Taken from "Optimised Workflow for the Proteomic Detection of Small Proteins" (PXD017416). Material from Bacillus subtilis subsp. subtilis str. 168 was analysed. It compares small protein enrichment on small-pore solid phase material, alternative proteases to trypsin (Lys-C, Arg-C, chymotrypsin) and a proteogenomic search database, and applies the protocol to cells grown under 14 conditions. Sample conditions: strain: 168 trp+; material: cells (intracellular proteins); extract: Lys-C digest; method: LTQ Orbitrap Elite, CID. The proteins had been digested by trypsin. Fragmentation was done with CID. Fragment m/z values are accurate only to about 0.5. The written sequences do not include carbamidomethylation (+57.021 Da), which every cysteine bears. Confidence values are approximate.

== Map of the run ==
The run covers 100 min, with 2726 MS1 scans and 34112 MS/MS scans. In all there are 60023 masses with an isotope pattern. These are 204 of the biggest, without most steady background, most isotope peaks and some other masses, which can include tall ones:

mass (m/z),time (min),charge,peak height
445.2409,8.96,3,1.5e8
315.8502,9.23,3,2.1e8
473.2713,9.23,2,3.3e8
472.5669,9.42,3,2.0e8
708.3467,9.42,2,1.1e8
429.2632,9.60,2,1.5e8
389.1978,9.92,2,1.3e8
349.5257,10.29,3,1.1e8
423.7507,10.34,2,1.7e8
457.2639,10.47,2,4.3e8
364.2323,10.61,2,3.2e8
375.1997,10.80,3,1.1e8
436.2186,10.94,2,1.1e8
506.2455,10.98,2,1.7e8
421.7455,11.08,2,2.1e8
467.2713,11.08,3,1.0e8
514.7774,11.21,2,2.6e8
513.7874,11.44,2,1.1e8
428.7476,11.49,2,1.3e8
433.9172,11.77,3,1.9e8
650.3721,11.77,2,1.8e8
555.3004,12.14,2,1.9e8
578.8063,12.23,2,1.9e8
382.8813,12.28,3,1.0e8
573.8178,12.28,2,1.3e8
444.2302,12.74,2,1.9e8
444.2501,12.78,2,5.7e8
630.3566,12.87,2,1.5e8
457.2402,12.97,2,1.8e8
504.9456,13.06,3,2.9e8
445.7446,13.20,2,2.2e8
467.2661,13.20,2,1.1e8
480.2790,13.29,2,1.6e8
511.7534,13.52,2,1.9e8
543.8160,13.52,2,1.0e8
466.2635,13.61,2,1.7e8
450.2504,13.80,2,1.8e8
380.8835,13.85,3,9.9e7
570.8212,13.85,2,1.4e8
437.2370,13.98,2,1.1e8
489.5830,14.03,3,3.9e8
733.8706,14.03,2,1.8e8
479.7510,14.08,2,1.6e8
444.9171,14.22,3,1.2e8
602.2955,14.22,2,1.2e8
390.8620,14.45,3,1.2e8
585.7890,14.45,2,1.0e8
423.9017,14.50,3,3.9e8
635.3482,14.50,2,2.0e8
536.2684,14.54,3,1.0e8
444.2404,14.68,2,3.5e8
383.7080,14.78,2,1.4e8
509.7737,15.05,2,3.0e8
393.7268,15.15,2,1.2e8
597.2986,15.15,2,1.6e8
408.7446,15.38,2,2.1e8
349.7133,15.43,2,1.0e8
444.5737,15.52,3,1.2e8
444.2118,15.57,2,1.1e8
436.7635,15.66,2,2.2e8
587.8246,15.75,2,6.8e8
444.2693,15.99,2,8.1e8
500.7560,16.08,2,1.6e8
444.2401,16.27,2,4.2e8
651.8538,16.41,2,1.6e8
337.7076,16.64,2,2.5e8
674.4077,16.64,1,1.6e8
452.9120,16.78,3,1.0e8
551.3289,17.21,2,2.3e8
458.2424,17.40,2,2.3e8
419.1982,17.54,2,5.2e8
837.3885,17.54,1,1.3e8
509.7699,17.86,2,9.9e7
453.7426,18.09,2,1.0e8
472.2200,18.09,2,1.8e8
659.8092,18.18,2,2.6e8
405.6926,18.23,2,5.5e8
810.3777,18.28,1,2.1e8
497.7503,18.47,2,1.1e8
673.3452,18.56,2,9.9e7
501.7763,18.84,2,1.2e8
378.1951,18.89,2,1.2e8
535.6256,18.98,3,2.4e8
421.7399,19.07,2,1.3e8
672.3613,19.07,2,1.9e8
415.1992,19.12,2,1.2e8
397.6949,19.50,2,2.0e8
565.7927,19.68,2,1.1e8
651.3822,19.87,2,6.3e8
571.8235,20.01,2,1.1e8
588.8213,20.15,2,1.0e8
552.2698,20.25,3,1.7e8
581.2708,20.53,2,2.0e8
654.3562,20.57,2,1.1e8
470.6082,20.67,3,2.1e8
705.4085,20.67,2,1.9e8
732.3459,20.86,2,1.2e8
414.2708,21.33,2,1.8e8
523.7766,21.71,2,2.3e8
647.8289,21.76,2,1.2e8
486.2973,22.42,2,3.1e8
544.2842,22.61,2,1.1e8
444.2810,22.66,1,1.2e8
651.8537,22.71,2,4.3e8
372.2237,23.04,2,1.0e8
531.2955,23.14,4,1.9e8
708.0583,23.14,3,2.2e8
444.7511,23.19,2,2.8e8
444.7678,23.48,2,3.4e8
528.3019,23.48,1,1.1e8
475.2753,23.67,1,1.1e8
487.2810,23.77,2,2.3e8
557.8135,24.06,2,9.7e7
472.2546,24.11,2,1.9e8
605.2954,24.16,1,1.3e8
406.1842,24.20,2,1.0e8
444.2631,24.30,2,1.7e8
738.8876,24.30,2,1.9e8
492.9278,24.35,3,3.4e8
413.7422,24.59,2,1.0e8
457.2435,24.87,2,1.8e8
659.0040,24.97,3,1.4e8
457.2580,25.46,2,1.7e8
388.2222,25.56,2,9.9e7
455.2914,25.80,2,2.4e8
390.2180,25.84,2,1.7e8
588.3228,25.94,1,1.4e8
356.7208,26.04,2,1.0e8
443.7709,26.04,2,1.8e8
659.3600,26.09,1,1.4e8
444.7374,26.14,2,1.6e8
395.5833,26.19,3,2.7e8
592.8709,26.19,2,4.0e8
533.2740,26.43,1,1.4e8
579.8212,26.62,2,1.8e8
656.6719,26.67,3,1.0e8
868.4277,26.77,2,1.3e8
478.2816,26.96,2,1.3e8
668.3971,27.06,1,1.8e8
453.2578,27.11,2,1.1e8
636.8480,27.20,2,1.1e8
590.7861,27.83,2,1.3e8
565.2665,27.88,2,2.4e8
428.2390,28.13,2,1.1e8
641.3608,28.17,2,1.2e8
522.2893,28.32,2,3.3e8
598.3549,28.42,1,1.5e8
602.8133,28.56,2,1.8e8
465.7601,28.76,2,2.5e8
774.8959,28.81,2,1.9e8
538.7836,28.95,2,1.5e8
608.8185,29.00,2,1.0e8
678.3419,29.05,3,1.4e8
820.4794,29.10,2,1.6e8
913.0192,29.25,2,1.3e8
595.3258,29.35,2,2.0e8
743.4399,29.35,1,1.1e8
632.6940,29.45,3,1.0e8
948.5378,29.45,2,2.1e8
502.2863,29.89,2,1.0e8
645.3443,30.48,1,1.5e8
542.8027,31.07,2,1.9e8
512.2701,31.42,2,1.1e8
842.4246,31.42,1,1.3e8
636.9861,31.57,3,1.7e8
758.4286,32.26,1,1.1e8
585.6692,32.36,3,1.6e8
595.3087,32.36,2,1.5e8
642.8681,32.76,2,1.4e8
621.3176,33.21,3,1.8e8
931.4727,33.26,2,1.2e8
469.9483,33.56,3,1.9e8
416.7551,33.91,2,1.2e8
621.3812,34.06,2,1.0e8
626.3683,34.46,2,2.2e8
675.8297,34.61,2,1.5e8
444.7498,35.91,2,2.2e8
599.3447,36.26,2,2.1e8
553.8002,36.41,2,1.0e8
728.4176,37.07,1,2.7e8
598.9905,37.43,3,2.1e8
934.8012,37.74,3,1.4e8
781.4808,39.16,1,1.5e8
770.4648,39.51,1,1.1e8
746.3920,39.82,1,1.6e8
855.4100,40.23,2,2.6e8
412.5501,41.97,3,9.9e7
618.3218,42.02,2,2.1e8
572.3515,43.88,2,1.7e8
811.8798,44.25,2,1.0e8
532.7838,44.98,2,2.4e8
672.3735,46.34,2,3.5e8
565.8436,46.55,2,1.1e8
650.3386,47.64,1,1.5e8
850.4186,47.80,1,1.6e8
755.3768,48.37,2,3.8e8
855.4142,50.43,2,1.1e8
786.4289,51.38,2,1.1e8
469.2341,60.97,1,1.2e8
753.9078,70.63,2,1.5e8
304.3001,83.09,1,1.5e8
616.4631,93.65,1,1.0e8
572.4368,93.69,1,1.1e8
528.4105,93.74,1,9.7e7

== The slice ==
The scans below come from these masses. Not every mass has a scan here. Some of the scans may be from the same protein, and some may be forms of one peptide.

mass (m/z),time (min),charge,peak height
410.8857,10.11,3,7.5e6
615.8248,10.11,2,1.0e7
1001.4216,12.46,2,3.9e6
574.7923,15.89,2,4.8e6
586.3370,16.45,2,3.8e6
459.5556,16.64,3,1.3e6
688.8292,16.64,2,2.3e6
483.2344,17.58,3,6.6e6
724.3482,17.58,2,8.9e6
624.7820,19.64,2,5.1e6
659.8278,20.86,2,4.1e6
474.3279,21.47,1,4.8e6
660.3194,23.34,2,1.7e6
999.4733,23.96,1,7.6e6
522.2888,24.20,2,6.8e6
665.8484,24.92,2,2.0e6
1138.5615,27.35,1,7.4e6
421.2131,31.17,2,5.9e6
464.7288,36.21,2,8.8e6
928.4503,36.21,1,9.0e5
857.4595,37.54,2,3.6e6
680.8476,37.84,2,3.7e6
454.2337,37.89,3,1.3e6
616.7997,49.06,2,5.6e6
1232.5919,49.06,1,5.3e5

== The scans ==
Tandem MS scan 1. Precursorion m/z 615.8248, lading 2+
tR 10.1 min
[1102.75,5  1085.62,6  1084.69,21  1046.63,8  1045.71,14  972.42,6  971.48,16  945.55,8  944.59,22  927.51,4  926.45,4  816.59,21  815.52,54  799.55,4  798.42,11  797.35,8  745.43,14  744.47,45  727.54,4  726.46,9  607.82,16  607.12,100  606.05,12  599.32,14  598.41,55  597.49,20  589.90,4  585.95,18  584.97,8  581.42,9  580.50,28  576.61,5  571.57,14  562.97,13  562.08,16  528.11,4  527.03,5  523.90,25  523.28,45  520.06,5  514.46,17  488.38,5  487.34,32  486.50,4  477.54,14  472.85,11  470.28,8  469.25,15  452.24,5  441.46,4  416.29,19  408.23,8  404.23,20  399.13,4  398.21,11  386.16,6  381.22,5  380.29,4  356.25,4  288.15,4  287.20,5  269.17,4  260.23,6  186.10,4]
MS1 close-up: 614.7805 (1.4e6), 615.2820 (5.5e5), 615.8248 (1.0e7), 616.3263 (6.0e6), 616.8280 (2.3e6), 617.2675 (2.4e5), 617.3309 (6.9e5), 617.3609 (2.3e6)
What each peak is: 260.23 [y2]; 744.47 [y6]; 815.52 [y7]; 944.59 [y8]; 472.85 [y8^2]; 1045.71 [y9]; 523.28 [y9^2]; 580.50 [y10^2]; 186.10 [b2]; 287.20 [b3]; 971.48 [b9]; 1084.69 [b10]; 926.45 [y8-18]; 571.57 [y10-18^2]; 269.17 [b3-18]; 398.21 [b4-18]; 469.25 [b5-18]; 797.35 [b8-18]; 798.42 [b8-17]; 416.29 [b4 or y3]; 487.34 [y4 or b5]; 598.41 [b6-18 or y5-17]; 726.46 [b7-18 or y6-18]; 607.12 [prec-18^2]; 745.43 [y6 isotope]; 799.55 [b8-17 isotope]; 816.59 [y7 isotope]; 945.55 [y8 isotope]; 972.42 [b9 isotope]; 1046.63 [y9 isotope]; 1085.62 [b10 isotope]
Top candidate: ANTEAEQARIK (near certain)
Source protein: Peptidoglycan DL-endopeptidase CwlO (cwlO, P40767)

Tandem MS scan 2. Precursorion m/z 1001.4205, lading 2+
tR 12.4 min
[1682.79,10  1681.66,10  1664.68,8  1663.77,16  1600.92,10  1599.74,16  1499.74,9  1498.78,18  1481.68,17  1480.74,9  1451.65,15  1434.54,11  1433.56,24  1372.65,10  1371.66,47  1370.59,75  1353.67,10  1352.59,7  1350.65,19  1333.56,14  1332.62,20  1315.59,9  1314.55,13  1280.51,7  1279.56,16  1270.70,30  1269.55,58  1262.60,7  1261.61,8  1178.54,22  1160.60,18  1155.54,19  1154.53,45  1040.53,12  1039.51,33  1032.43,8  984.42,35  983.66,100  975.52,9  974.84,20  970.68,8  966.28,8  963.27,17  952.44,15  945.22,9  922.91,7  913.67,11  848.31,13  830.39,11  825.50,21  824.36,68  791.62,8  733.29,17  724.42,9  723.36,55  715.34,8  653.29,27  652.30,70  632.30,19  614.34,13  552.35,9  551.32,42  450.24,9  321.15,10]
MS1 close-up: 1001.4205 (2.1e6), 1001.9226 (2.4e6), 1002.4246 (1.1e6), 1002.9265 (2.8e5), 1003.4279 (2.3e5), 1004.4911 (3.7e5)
What each peak is: 321.15 [y3]; 450.24 [y4]; 551.32 [y5]; 652.30 [y6]; 723.36 [y7]; 824.36 [y8]; 952.44 [y9]; 1039.51 [y10]; 1154.53 [y11]; 1269.55 [y12]; 1370.59 [y13]; 1498.78 [y14]; 1599.74 [y15]; 966.28 [y18^2]; 632.30 [b6]; 733.29 [b7]; 848.31 [b8]; 963.27 [b9]; 1178.54 [b11]; 1279.56 [b12]; 1350.65 [b13]; 1451.65 [b14]; 1681.66 [b16]; 1352.59 [y13-18]; 1353.67 [y13-17]; 1480.74 [y14-18]; 1481.68 [y14-17]; 614.34 [b6-18]; 715.34 [b7-18]; 830.39 [b8-18]; 1032.43 [b10-18]; 1261.61 [b12-18]; 1332.62 [b13-18]; 1433.56 [b14-18]; 552.35 [y5 isotope]; 653.29 [y6 isotope]; 724.42 [y7 isotope]; 825.50 [y8 isotope]; 1040.53 [y10 isotope]; 1155.54 [y11 isotope]; 1270.70 [y12 isotope]; 1280.51 [b12 isotope]; 1371.66 [y13 isotope]; 1499.74 [y14 isotope]; 1600.92 [y15 isotope]; 1682.79 [b16 isotope]
Top candidate: ASDETQTDDSQTATTESSK (near certain)
Source protein: Peptidoglycan DL-endopeptidase CwlO (cwlO, P40767)

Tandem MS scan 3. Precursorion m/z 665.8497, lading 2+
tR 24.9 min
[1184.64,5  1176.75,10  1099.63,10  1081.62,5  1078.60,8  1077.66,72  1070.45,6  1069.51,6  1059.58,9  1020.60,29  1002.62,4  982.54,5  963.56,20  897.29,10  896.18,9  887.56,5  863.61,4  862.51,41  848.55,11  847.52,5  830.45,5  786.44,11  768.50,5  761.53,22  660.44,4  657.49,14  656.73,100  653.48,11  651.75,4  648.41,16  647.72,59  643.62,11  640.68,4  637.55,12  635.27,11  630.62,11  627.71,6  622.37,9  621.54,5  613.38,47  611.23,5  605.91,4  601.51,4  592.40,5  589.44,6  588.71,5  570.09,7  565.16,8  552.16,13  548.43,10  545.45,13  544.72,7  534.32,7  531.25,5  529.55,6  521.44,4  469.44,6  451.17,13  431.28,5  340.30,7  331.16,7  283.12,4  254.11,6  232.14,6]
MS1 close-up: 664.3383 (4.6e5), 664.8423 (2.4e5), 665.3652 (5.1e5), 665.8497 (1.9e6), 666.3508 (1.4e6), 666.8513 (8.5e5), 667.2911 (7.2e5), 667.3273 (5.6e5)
What each peak is: 232.14 [y2]; 331.16 [y3]; 545.45 [y5]; 660.44 [y6]; 761.53 [y7]; 862.51 [y8]; 963.56 [y9]; 1020.60 [y10]; 1077.66 [y11]; 1176.75 [y12]; 637.55 [y13^2]; 254.11 [b3]; 469.44 [b6]; 786.44 [b9]; 887.56 [b10]; 1099.63 [b12]; 1002.62 [y10-18]; 1059.58 [y11-18]; 451.17 [b6-18]; 653.48 [b8-18]; 768.50 [b9-18]; 982.54 [b11-18]; 1081.62 [b12-18]; 340.30 [a5]; 656.73 [prec-18^2]; 863.61 [y8 isotope]; 1078.60 [y11 isotope]
Top candidate: GPVGGTTTDTLVGR (near certain)
Source protein: Peptidoglycan DL-endopeptidase CwlO (cwlO, P40767)

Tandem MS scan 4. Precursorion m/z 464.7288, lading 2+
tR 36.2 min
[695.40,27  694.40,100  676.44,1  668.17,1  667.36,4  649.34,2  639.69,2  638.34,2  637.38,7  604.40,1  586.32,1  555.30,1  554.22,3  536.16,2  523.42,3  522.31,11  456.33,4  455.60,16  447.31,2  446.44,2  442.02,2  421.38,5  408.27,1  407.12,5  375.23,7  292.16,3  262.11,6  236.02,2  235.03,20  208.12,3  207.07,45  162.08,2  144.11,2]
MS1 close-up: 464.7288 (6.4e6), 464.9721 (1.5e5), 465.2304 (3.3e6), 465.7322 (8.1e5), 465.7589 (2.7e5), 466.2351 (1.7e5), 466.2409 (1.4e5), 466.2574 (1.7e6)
What each peak is: 262.11 [y2]; 375.23 [y3]; 522.31 [y4]; 637.38 [y5]; 694.40 [y6]; 421.38 [y7^2]; 235.03 [b2]; 292.16 [b3]; 407.12 [b4]; 554.22 [b5]; 667.36 [b6]; 207.07 [a2]; 455.60 [prec-18^2]; 408.27 [b4 isotope]; 523.42 [y4 isotope]; 555.30 [b5 isotope]; 638.34 [y5 isotope]; 668.17 [b6 isotope]; 695.40 [y6 isotope]
Top candidate: SFGDFISR (near certain)
Source protein: Peptidoglycan DL-endopeptidase CwlO (cwlO, P40767)

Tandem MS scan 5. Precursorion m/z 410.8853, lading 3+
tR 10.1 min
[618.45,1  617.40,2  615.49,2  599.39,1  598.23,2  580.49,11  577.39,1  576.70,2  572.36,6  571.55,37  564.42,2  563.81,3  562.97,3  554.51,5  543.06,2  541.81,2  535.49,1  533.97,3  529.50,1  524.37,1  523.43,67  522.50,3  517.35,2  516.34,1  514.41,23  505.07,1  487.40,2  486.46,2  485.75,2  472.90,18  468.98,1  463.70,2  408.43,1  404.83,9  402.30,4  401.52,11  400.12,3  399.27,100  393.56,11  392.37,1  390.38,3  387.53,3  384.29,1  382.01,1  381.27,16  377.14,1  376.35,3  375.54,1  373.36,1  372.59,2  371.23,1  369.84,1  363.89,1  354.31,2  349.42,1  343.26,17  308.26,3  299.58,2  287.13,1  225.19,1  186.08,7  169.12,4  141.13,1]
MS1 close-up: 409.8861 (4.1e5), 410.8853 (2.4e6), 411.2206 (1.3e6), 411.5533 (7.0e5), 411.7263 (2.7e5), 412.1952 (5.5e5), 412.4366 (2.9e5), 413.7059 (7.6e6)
The same neutral mass as scan 1, in a different charge state and at about the same time. Shared peaks include scan 1's b2, y8^2, y9^2 and y10^2.
What each peak is: 308.26 [y5^2]; 472.90 [y8^2]; 523.43 [y9^2]; 580.49 [y10^2]; 186.08 [b2]; 514.41 [y9-18^2]; 571.55 [y10-18^2]; 169.12 [b2-17]; 404.83 [prec-18^3]
Top candidate: ANTEAEQARIK (near certain)
Source protein: Peptidoglycan DL-endopeptidase CwlO (cwlO, P40767)

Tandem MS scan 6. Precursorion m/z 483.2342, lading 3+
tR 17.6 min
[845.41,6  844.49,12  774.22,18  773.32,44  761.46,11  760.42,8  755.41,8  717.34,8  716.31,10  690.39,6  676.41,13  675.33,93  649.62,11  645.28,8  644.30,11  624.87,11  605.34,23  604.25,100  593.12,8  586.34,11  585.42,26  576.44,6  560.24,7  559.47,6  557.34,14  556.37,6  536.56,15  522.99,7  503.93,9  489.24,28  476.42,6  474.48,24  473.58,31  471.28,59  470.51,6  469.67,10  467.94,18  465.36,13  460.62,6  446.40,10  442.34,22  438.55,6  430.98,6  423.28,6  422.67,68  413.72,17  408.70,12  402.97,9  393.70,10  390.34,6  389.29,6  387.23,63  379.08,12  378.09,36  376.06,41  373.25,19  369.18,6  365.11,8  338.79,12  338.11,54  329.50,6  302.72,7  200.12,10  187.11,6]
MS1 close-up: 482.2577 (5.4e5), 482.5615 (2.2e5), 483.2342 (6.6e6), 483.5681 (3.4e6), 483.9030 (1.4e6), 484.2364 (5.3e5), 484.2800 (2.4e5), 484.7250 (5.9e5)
What each peak is: 376.06 [y3]; 489.24 [y4]; 604.25 [y5]; 302.72 [y5^2]; 675.33 [y6]; 338.11 [y6^2]; 402.97 [y7^2]; 446.40 [y8^2]; 503.93 [y9^2]; 624.87 [y11^2]; 200.12 [b2]; 442.34 [b4]; 557.34 [b5]; 644.30 [b6]; 773.32 [b7]; 387.23 [b7^2]; 844.49 [b8]; 422.67 [b8^2]; 393.70 [y7-18^2]; 755.41 [b7-18]; 413.72 [b8-18^2]; 471.28 [b9-18^2 or y4-18]; 605.34 [y5 isotope]; 676.41 [y6 isotope]; 774.22 [b7 isotope]; 845.41 [b8 isotope]
Top candidate: AKLEDSEADLNDK (near certain)
Source protein: Peptidoglycan DL-endopeptidase CwlO (cwlO, P40767)

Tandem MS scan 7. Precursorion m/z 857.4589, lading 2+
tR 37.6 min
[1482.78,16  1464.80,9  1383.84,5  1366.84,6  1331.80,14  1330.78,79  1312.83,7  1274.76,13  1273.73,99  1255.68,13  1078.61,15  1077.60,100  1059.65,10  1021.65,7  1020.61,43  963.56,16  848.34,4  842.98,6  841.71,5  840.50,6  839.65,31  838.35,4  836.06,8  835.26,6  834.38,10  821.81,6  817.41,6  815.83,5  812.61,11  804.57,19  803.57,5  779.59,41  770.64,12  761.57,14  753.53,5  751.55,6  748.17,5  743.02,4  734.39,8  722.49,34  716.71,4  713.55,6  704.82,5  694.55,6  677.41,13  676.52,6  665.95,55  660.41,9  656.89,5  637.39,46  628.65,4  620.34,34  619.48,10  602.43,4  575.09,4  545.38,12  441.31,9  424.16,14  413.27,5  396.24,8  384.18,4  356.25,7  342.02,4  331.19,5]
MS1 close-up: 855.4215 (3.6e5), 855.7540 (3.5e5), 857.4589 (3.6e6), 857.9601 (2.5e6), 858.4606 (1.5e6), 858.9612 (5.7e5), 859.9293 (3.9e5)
Relative to scan 3, this peptide measures about 383.22 Da heavier. Shared peaks include scan 3's y3, y5, y6, y7, y9, y10 and y11. Moved by the same mass: that scan's b3 to 637.39 (b7 here), b12 to 1482.78 (b16 here).
What each peak is: 331.19 [y3]; 545.38 [y5]; 660.41 [y6]; 761.57 [y7]; 963.56 [y9]; 1020.61 [y10]; 1077.60 [y11]; 1273.73 [y13]; 1330.78 [y14]; 665.95 [y14^2]; 722.49 [y15^2]; 779.59 [y16^2]; 384.18 [b4]; 441.31 [b5]; 637.39 [b7]; 694.55 [b8]; 751.55 [b9]; 1383.84 [b15]; 1482.78 [b16]; 1059.65 [y11-18]; 1255.68 [y13-18]; 1312.83 [y14-18]; 656.89 [y14-18^2]; 770.64 [y16-18^2]; 424.16 [b5-17]; 619.48 [b7-18]; 620.34 [b7-17]; 676.52 [b8-18]; 677.41 [b8-17]; 734.39 [b9-17]; 834.38 [b10-18]; 1366.84 [b15-17]; 1464.80 [b16-18]; 356.25 [a4]; 413.27 [a5]; 835.26 [b10-18 isotope]; 1021.65 [y10 isotope]; 1078.61 [y11 isotope]; 1274.76 [y13 isotope]; 1331.80 [y14 isotope]
Top candidate: GVNLGPVGGTTTDTLVGR (near certain)
Source protein: Peptidoglycan DL-endopeptidase CwlO (cwlO, P40767)

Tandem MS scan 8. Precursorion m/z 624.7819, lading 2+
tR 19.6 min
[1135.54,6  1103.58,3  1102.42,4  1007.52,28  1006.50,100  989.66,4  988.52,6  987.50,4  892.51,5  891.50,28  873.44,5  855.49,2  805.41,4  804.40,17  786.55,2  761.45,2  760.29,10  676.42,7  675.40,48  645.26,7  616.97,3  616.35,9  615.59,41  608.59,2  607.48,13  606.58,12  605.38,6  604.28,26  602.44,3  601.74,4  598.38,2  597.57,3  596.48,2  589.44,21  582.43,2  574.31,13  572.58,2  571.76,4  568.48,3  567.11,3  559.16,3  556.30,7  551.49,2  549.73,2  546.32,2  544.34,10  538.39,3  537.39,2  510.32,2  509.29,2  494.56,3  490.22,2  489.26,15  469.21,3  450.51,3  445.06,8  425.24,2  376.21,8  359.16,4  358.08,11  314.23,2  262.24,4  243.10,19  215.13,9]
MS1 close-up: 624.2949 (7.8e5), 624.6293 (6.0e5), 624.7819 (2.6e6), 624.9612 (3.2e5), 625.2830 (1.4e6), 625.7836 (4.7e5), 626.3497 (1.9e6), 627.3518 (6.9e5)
Compared with scan 6, this peptide measures about 199.13 Da lighter. Shared peaks include scan 6's y3, y4, y5 and y6. Moved by the same mass: scan 6's b4 to 243.10 (b2 here), b5 to 358.08 (b3 here), b6 to 445.06 (b4 here), b7 to 574.31 (b5 here), b8 to 645.26 (b6 here).
What each peak is: 262.24 [y2]; 376.21 [y3]; 489.26 [y4]; 604.28 [y5]; 675.40 [y6]; 804.40 [y7]; 891.50 [y8]; 1006.50 [y9]; 1135.54 [y10]; 243.10 [b2]; 358.08 [b3]; 445.06 [b4]; 574.31 [b5]; 645.26 [b6]; 760.29 [b7]; 987.50 [b9]; 1102.42 [b10]; 988.52 [y9-18]; 556.30 [b5-18]; 855.49 [b8-18]; 215.13 [a2]; 615.59 [prec-18^2]; 490.22 [y4 isotope]; 605.38 [y5 isotope]; 676.42 [y6 isotope]; 761.45 [b7 isotope]; 805.41 [y7 isotope]; 892.51 [y8 isotope]; 989.66 [y9-18 isotope]; 1007.52 [y9 isotope]; 1103.58 [b10 isotope]
Top candidate: LEDSEADLNDK (near certain)
Source protein: Peptidoglycan DL-endopeptidase CwlO (cwlO, P40767)

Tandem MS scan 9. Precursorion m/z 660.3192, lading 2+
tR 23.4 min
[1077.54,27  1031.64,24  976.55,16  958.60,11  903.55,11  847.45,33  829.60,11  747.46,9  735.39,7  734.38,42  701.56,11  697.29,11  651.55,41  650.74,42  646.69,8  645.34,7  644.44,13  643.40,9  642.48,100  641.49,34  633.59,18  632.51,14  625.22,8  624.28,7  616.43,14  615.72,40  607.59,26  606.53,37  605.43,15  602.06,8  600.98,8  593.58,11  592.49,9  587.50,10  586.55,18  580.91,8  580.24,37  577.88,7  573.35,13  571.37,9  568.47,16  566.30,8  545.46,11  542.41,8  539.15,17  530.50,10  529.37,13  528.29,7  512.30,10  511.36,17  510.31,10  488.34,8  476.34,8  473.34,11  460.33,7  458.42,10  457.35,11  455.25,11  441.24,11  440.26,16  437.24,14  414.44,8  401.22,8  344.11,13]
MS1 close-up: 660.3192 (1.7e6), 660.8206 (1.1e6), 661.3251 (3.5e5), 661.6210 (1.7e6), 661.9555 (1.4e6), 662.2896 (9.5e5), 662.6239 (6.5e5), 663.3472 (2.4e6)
What each peak is: 476.34 [y4]; 605.43 [y5]; 734.38 [y6]; 847.45 [y7]; 976.55 [y8]; 1077.54 [y9]; 344.11 [b3]; 473.34 [b4]; 958.60 [b8]; 455.25 [b4-18]; 697.29 [b6-18]; 735.39 [y6 isotope]
Top candidate: ELTELQ[+0.9840]ENQSK (very likely); or ELTELQEN[+0.9840]QSK (long shot)
The peaks do not settle the modification site.
Source protein: Peptidoglycan DL-endopeptidase CwlO (cwlO, P40767)

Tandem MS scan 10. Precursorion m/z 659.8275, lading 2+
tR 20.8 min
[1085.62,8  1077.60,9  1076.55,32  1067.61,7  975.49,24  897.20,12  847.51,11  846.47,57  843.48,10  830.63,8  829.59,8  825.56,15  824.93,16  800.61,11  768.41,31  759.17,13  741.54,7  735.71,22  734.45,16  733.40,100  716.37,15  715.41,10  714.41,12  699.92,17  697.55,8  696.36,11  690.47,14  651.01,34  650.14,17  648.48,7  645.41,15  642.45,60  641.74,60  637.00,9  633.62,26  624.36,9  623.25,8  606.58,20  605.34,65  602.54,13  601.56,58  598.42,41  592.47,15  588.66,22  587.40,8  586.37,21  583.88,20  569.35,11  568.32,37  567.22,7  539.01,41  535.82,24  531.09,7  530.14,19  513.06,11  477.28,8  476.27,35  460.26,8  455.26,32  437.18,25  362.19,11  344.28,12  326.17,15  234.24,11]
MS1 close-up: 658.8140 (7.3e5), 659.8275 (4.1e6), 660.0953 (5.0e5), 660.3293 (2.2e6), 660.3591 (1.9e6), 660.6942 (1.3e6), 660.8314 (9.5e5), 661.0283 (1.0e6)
Against scan 9, this peptide measures about 0.98 Da lighter. Shared peaks include scan 9's b3, y4 and y5.
What each peak is: 234.24 [y2]; 362.19 [y3]; 476.27 [y4]; 605.34 [y5]; 733.40 [y6]; 846.47 [y7]; 975.49 [y8]; 1076.55 [y9]; 539.01 [y9^2]; 344.28 [b3]; 586.37 [b5]; 714.41 [b6]; 843.48 [b7]; 1085.62 [b9]; 716.37 [y6-17]; 326.17 [b3-18]; 455.26 [b4-18]; 568.32 [b5-18]; 696.36 [b6-18]; 1067.61 [b9-18]; 651.01 [prec-18^2]; 477.28 [y4 isotope]; 569.35 [b5-18 isotope]; 587.40 [b5 isotope]; 734.45 [y6 isotope]; 847.51 [y7 isotope]; 1077.60 [y9 isotope]
Top candidate: ELTELQENQSK (near certain)
Source protein: Peptidoglycan DL-endopeptidase CwlO (cwlO, P40767)

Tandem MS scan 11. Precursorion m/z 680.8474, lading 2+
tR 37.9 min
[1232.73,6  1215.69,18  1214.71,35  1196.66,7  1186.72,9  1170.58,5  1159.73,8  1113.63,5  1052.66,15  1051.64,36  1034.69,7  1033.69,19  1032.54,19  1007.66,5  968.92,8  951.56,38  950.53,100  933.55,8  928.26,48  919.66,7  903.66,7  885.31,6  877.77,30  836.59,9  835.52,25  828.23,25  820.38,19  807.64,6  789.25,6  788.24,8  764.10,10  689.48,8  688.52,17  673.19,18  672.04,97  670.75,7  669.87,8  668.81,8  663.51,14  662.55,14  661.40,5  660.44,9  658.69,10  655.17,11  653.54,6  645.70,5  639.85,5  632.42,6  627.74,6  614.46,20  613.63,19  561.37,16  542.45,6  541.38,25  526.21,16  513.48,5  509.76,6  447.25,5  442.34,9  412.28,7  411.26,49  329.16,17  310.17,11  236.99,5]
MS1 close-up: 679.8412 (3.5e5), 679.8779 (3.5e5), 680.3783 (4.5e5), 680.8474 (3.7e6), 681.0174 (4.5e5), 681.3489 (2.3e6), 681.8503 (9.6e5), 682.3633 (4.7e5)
What each peak is: 310.17 [y2]; 411.26 [y3]; 526.21 [y4]; 820.38 [y6]; 919.66 [y7]; 1032.54 [y8]; 329.16 [b3]; 442.34 [b4]; 541.38 [b5]; 688.52 [b6]; 835.52 [b7]; 950.53 [b8]; 1051.64 [b9]; 1214.71 [b10]; 933.55 [b8-17]; 1033.69 [b9-18]; 1196.66 [b10-18]; 660.44 [a6]; 1186.72 [y10-18 or a10]; 672.04 [prec-18^2]; 412.28 [y3 isotope]; 542.45 [b5 isotope]; 689.48 [b6 isotope]; 836.59 [b7 isotope]; 951.56 [b8 isotope]; 1052.66 [b9 isotope]; 1215.69 [b10 isotope]
Top candidate: RGDLVFFDTYK (near certain)
Source protein: Peptidoglycan DL-endopeptidase CwlO (cwlO, P40767)

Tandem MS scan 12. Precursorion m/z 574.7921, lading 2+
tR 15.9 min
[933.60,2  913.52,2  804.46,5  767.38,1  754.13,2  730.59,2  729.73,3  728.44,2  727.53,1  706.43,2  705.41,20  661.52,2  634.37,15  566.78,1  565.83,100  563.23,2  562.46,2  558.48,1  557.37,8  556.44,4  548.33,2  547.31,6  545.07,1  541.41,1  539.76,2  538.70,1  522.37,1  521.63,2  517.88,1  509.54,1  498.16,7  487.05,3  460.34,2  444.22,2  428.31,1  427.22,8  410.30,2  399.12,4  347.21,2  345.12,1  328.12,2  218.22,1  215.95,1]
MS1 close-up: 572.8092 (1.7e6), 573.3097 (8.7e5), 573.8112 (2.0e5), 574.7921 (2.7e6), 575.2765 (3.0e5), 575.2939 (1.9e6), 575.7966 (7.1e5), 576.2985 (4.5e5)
What each peak is: 460.34 [y4]; 547.31 [y5]; 634.37 [y6]; 705.41 [y7]; 804.46 [y8]; 933.60 [y9]; 444.22 [b4]; 328.12 [b3-17]; 427.22 [b4-17]; 498.16 [b5-17]; 565.83 [prec-18^2]; 428.31 [b4-17 isotope]; 548.33 [y5 isotope]; 706.43 [y7 isotope]
Top candidate: QSEVASSIEAK (near certain)
Source protein: Peptidoglycan DL-endopeptidase CwlO (cwlO, P40767)

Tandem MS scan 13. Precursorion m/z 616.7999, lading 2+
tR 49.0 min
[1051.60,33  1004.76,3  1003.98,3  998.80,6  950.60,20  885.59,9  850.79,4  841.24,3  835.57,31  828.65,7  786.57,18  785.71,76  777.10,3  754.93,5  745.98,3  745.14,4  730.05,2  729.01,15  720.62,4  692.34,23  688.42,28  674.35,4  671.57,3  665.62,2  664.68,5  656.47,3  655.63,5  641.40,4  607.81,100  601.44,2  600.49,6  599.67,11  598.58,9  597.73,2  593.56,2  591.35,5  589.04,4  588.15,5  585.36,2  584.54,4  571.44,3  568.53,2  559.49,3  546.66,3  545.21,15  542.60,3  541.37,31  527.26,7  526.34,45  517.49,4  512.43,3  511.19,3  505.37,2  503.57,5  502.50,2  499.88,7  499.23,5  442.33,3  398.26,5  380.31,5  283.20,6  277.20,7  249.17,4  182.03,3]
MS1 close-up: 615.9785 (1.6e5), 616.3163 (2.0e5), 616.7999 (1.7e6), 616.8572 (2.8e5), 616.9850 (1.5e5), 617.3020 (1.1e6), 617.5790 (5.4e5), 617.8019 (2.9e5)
Relative to scan 11, the neutral mass is about 128.10 Da lighter. Recurring here: scan 11's b4, b5, b6, b7, b8 and b9. Moved by the same mass: scan 11's y3 to 283.20 (y2 here), y4 to 398.26 (y3 here), y6 to 692.34 (y5 here).
What each peak is: 283.20 [y2]; 398.26 [y3]; 545.21 [y4]; 692.34 [y5]; 442.33 [b4]; 541.37 [b5]; 688.42 [b6]; 835.57 [b7]; 950.60 [b8]; 1051.60 [b9]; 526.34 [b9^2]; 674.35 [y5-18]; 607.81 [prec-18^2]
Top candidate: RGDLVFFDTY (near certain)
Source protein: Peptidoglycan DL-endopeptidase CwlO (cwlO, P40767)

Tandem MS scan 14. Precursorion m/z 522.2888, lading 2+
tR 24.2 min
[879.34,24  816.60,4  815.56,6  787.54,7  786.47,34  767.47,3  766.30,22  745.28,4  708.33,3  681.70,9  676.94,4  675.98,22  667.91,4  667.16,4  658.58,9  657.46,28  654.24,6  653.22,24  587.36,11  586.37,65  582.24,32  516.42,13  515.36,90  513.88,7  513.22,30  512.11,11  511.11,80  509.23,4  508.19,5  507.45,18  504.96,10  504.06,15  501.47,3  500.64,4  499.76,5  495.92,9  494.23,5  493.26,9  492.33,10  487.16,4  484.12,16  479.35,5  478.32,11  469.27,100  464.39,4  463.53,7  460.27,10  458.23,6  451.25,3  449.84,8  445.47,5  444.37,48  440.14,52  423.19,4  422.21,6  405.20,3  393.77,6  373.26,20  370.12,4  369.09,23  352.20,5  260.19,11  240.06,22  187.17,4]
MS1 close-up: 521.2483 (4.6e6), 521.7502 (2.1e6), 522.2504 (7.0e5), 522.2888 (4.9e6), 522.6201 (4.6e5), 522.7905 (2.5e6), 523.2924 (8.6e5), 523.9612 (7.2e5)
What each peak is: 260.19 [y2]; 373.26 [y3]; 444.37 [y4]; 515.36 [y5]; 586.37 [y6]; 657.46 [y7]; 786.47 [y8]; 393.77 [y8^2]; 458.23 [b4]; 240.06 [b2-18]; 369.09 [b3-18]; 440.14 [b4-18]; 582.24 [b6-18]; 653.22 [b7-18]; 766.30 [b8-18]; 513.22 [prec-18^2]; 445.47 [y4 isotope]; 516.42 [y5 isotope]; 587.36 [y6 isotope]; 658.58 [y7 isotope]; 787.54 [y8 isotope]
Top candidate: EQEAAAALIK (near certain)
Source protein: Peptidoglycan DL-endopeptidase CwlO (cwlO, P40767)

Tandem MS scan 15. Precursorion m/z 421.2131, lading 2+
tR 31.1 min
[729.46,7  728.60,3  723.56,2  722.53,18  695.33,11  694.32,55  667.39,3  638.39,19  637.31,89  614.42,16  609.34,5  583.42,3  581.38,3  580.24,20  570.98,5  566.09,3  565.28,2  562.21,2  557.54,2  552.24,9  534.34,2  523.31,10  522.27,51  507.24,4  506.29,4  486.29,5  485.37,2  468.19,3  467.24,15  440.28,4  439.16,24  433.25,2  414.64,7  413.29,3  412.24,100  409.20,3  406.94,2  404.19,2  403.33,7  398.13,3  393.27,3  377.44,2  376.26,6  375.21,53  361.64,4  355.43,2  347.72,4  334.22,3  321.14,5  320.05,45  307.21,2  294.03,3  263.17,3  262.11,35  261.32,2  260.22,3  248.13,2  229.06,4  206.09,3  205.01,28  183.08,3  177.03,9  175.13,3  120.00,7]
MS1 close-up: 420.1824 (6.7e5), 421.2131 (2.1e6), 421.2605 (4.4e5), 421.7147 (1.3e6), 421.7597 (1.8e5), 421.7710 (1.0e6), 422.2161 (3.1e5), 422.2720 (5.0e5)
Compared with scan 4, this peptide measures about 87.03 Da lighter. Recurring here: that scan's y2, y3, y4, y5 and y6. Shifted by that mass: that scan's b3 to 205.01 (b2 here), b4 to 320.05 (b3 here), b5 to 467.24 (b4 here), b6 to 580.24 (b5 here).
What each peak is: 175.13 [y1]; 262.11 [y2]; 375.21 [y3]; 522.27 [y4]; 637.31 [y5]; 694.32 [y6]; 205.01 [b2]; 320.05 [b3]; 467.24 [b4]; 580.24 [b5]; 667.39 [b6]; 562.21 [b5-18]; 177.03 [a2]; 439.16 [a4]; 552.24 [a5]; 412.24 [prec-18^2]; 376.26 [y3 isotope]; 468.19 [b4 isotope]; 523.31 [y4 isotope]; 581.38 [b5 isotope]; 638.39 [y5 isotope]; 695.33 [y6 isotope]
Top candidate: FGDFISR (near certain)
Source protein: Peptidoglycan DL-endopeptidase CwlO (cwlO, P40767)

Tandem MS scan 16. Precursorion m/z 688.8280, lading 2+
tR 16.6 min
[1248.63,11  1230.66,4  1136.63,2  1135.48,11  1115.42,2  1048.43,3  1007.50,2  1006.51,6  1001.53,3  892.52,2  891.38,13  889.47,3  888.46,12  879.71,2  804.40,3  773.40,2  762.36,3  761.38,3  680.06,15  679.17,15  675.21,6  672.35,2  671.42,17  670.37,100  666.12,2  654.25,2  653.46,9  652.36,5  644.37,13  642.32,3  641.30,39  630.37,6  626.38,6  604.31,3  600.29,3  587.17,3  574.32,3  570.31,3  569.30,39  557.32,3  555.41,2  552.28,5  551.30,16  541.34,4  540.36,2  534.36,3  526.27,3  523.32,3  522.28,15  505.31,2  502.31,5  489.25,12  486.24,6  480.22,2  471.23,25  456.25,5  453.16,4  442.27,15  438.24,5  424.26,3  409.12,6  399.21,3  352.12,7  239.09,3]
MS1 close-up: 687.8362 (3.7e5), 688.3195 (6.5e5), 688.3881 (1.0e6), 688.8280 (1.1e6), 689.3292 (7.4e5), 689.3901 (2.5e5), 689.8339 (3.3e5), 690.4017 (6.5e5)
Relative to scan 6, this peptide measures about 71.04 Da lighter. Shared peaks include that scan's y4 and y5. Moved by the same mass: scan 6's b5 to 486.24 (b4 here), b8 to 773.40 (b7 here).
What each peak is: 489.25 [y4]; 604.31 [y5]; 804.40 [y7]; 891.38 [y8]; 1006.51 [y9]; 1135.48 [y10]; 1248.63 [y11]; 486.24 [b4]; 773.40 [b7]; 888.46 [b8]; 1001.53 [b9]; 1115.42 [b10]; 471.23 [y4-18]; 587.17 [y5-17]; 555.41 [b5-18]; 889.47 [b8 isotope]; 892.52 [y8 isotope]; 1007.50 [y9 isotope]; 1136.63 [y10 isotope]
Top candidate: KLEDSEADLNDK (near certain)
Source protein: Peptidoglycan DL-endopeptidase CwlO (cwlO, P40767)

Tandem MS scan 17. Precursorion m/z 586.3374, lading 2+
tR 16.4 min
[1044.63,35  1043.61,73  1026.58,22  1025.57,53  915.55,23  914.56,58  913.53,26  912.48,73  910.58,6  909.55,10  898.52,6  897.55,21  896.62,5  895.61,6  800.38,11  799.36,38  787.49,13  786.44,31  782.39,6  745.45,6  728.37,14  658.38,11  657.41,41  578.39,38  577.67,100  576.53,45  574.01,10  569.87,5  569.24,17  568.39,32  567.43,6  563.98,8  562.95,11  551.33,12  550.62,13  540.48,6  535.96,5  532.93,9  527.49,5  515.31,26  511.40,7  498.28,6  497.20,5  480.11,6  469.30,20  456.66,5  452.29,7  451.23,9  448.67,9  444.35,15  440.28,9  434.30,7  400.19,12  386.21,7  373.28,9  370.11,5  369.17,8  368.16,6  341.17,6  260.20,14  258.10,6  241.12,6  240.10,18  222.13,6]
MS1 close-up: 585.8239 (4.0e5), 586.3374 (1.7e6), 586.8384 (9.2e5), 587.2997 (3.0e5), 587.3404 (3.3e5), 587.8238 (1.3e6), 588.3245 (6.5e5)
Against scan 14, the neutral mass is about 128.10 Da heavier. Recurring here: that scan's y2, y3, y4, y7 and y8.
What each peak is: 260.20 [y2]; 373.28 [y3]; 444.35 [y4]; 657.41 [y7]; 786.44 [y8]; 914.56 [y9]; 1043.61 [y10]; 258.10 [b2]; 386.21 [b3]; 728.37 [b7]; 799.36 [b8]; 400.19 [b8^2]; 912.48 [b9]; 1025.57 [b10]; 897.55 [y9-17]; 240.10 [b2-18]; 368.16 [b3-18]; 369.17 [b3-17]; 497.20 [b4-18]; 782.39 [b8-17]; 515.31 [b4 or y5]; 577.67 [prec-18^2]; 658.38 [y7 isotope]; 787.49 [y8 isotope]; 800.38 [b8 isotope]; 898.52 [y9-17 isotope]; 913.53 [b9 isotope]; 915.55 [y9 isotope]; 1044.63 [y10 isotope]
Top candidate: KEQEAAAALIK (near certain)
Source protein: Peptidoglycan DL-endopeptidase CwlO (cwlO, P40767)

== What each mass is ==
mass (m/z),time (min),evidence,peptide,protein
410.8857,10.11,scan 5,ANTEAEQARIK,cwlO
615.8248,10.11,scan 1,ANTEAEQARIK,cwlO
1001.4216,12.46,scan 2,ASDETQTDDSQTATTESSK,cwlO
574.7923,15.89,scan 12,QSEVASSIEAK,cwlO
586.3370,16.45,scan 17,KEQEAAAALIK,cwlO
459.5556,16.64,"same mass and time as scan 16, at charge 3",KLEDSEADLNDK,cwlO
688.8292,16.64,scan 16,KLEDSEADLNDK,cwlO
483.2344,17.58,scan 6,AKLEDSEADLNDK,cwlO
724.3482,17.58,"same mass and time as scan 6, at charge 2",AKLEDSEADLNDK,cwlO
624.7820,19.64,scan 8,LEDSEADLNDK,cwlO
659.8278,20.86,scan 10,ELTELQENQSK,cwlO
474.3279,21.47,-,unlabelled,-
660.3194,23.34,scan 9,ELTELQ[+0.9840]ENQSK (site uncertain),cwlO
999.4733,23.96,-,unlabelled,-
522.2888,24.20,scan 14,EQEAAAALIK,cwlO
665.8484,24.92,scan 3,GPVGGTTTDTLVGR,cwlO
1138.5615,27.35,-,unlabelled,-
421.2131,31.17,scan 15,FGDFISR,cwlO
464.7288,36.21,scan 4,SFGDFISR,cwlO
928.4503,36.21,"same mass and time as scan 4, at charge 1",SFGDFISR,cwlO
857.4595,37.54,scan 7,GVNLGPVGGTTTDTLVGR,cwlO
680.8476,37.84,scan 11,RGDLVFFDTYK,cwlO
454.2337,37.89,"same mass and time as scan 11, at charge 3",RGDLVFFDTYK,cwlO
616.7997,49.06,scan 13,RGDLVFFDTY,cwlO
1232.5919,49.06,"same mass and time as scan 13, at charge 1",RGDLVFFDTY,cwlO

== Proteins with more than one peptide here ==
- Scans 1, 2, 3, 4, 5, 6, 7, 8, 9, 10, 11, 12, 13, 14, 15, 16 and 17: 15 peptides of Peptidoglycan DL-endopeptidase CwlO (cwlO, P40767). These scans cover residues 44-54, 57-67, 146-153, 176-188, 246-267, 275-293, 389-406 and 417-427 of its 473 residues.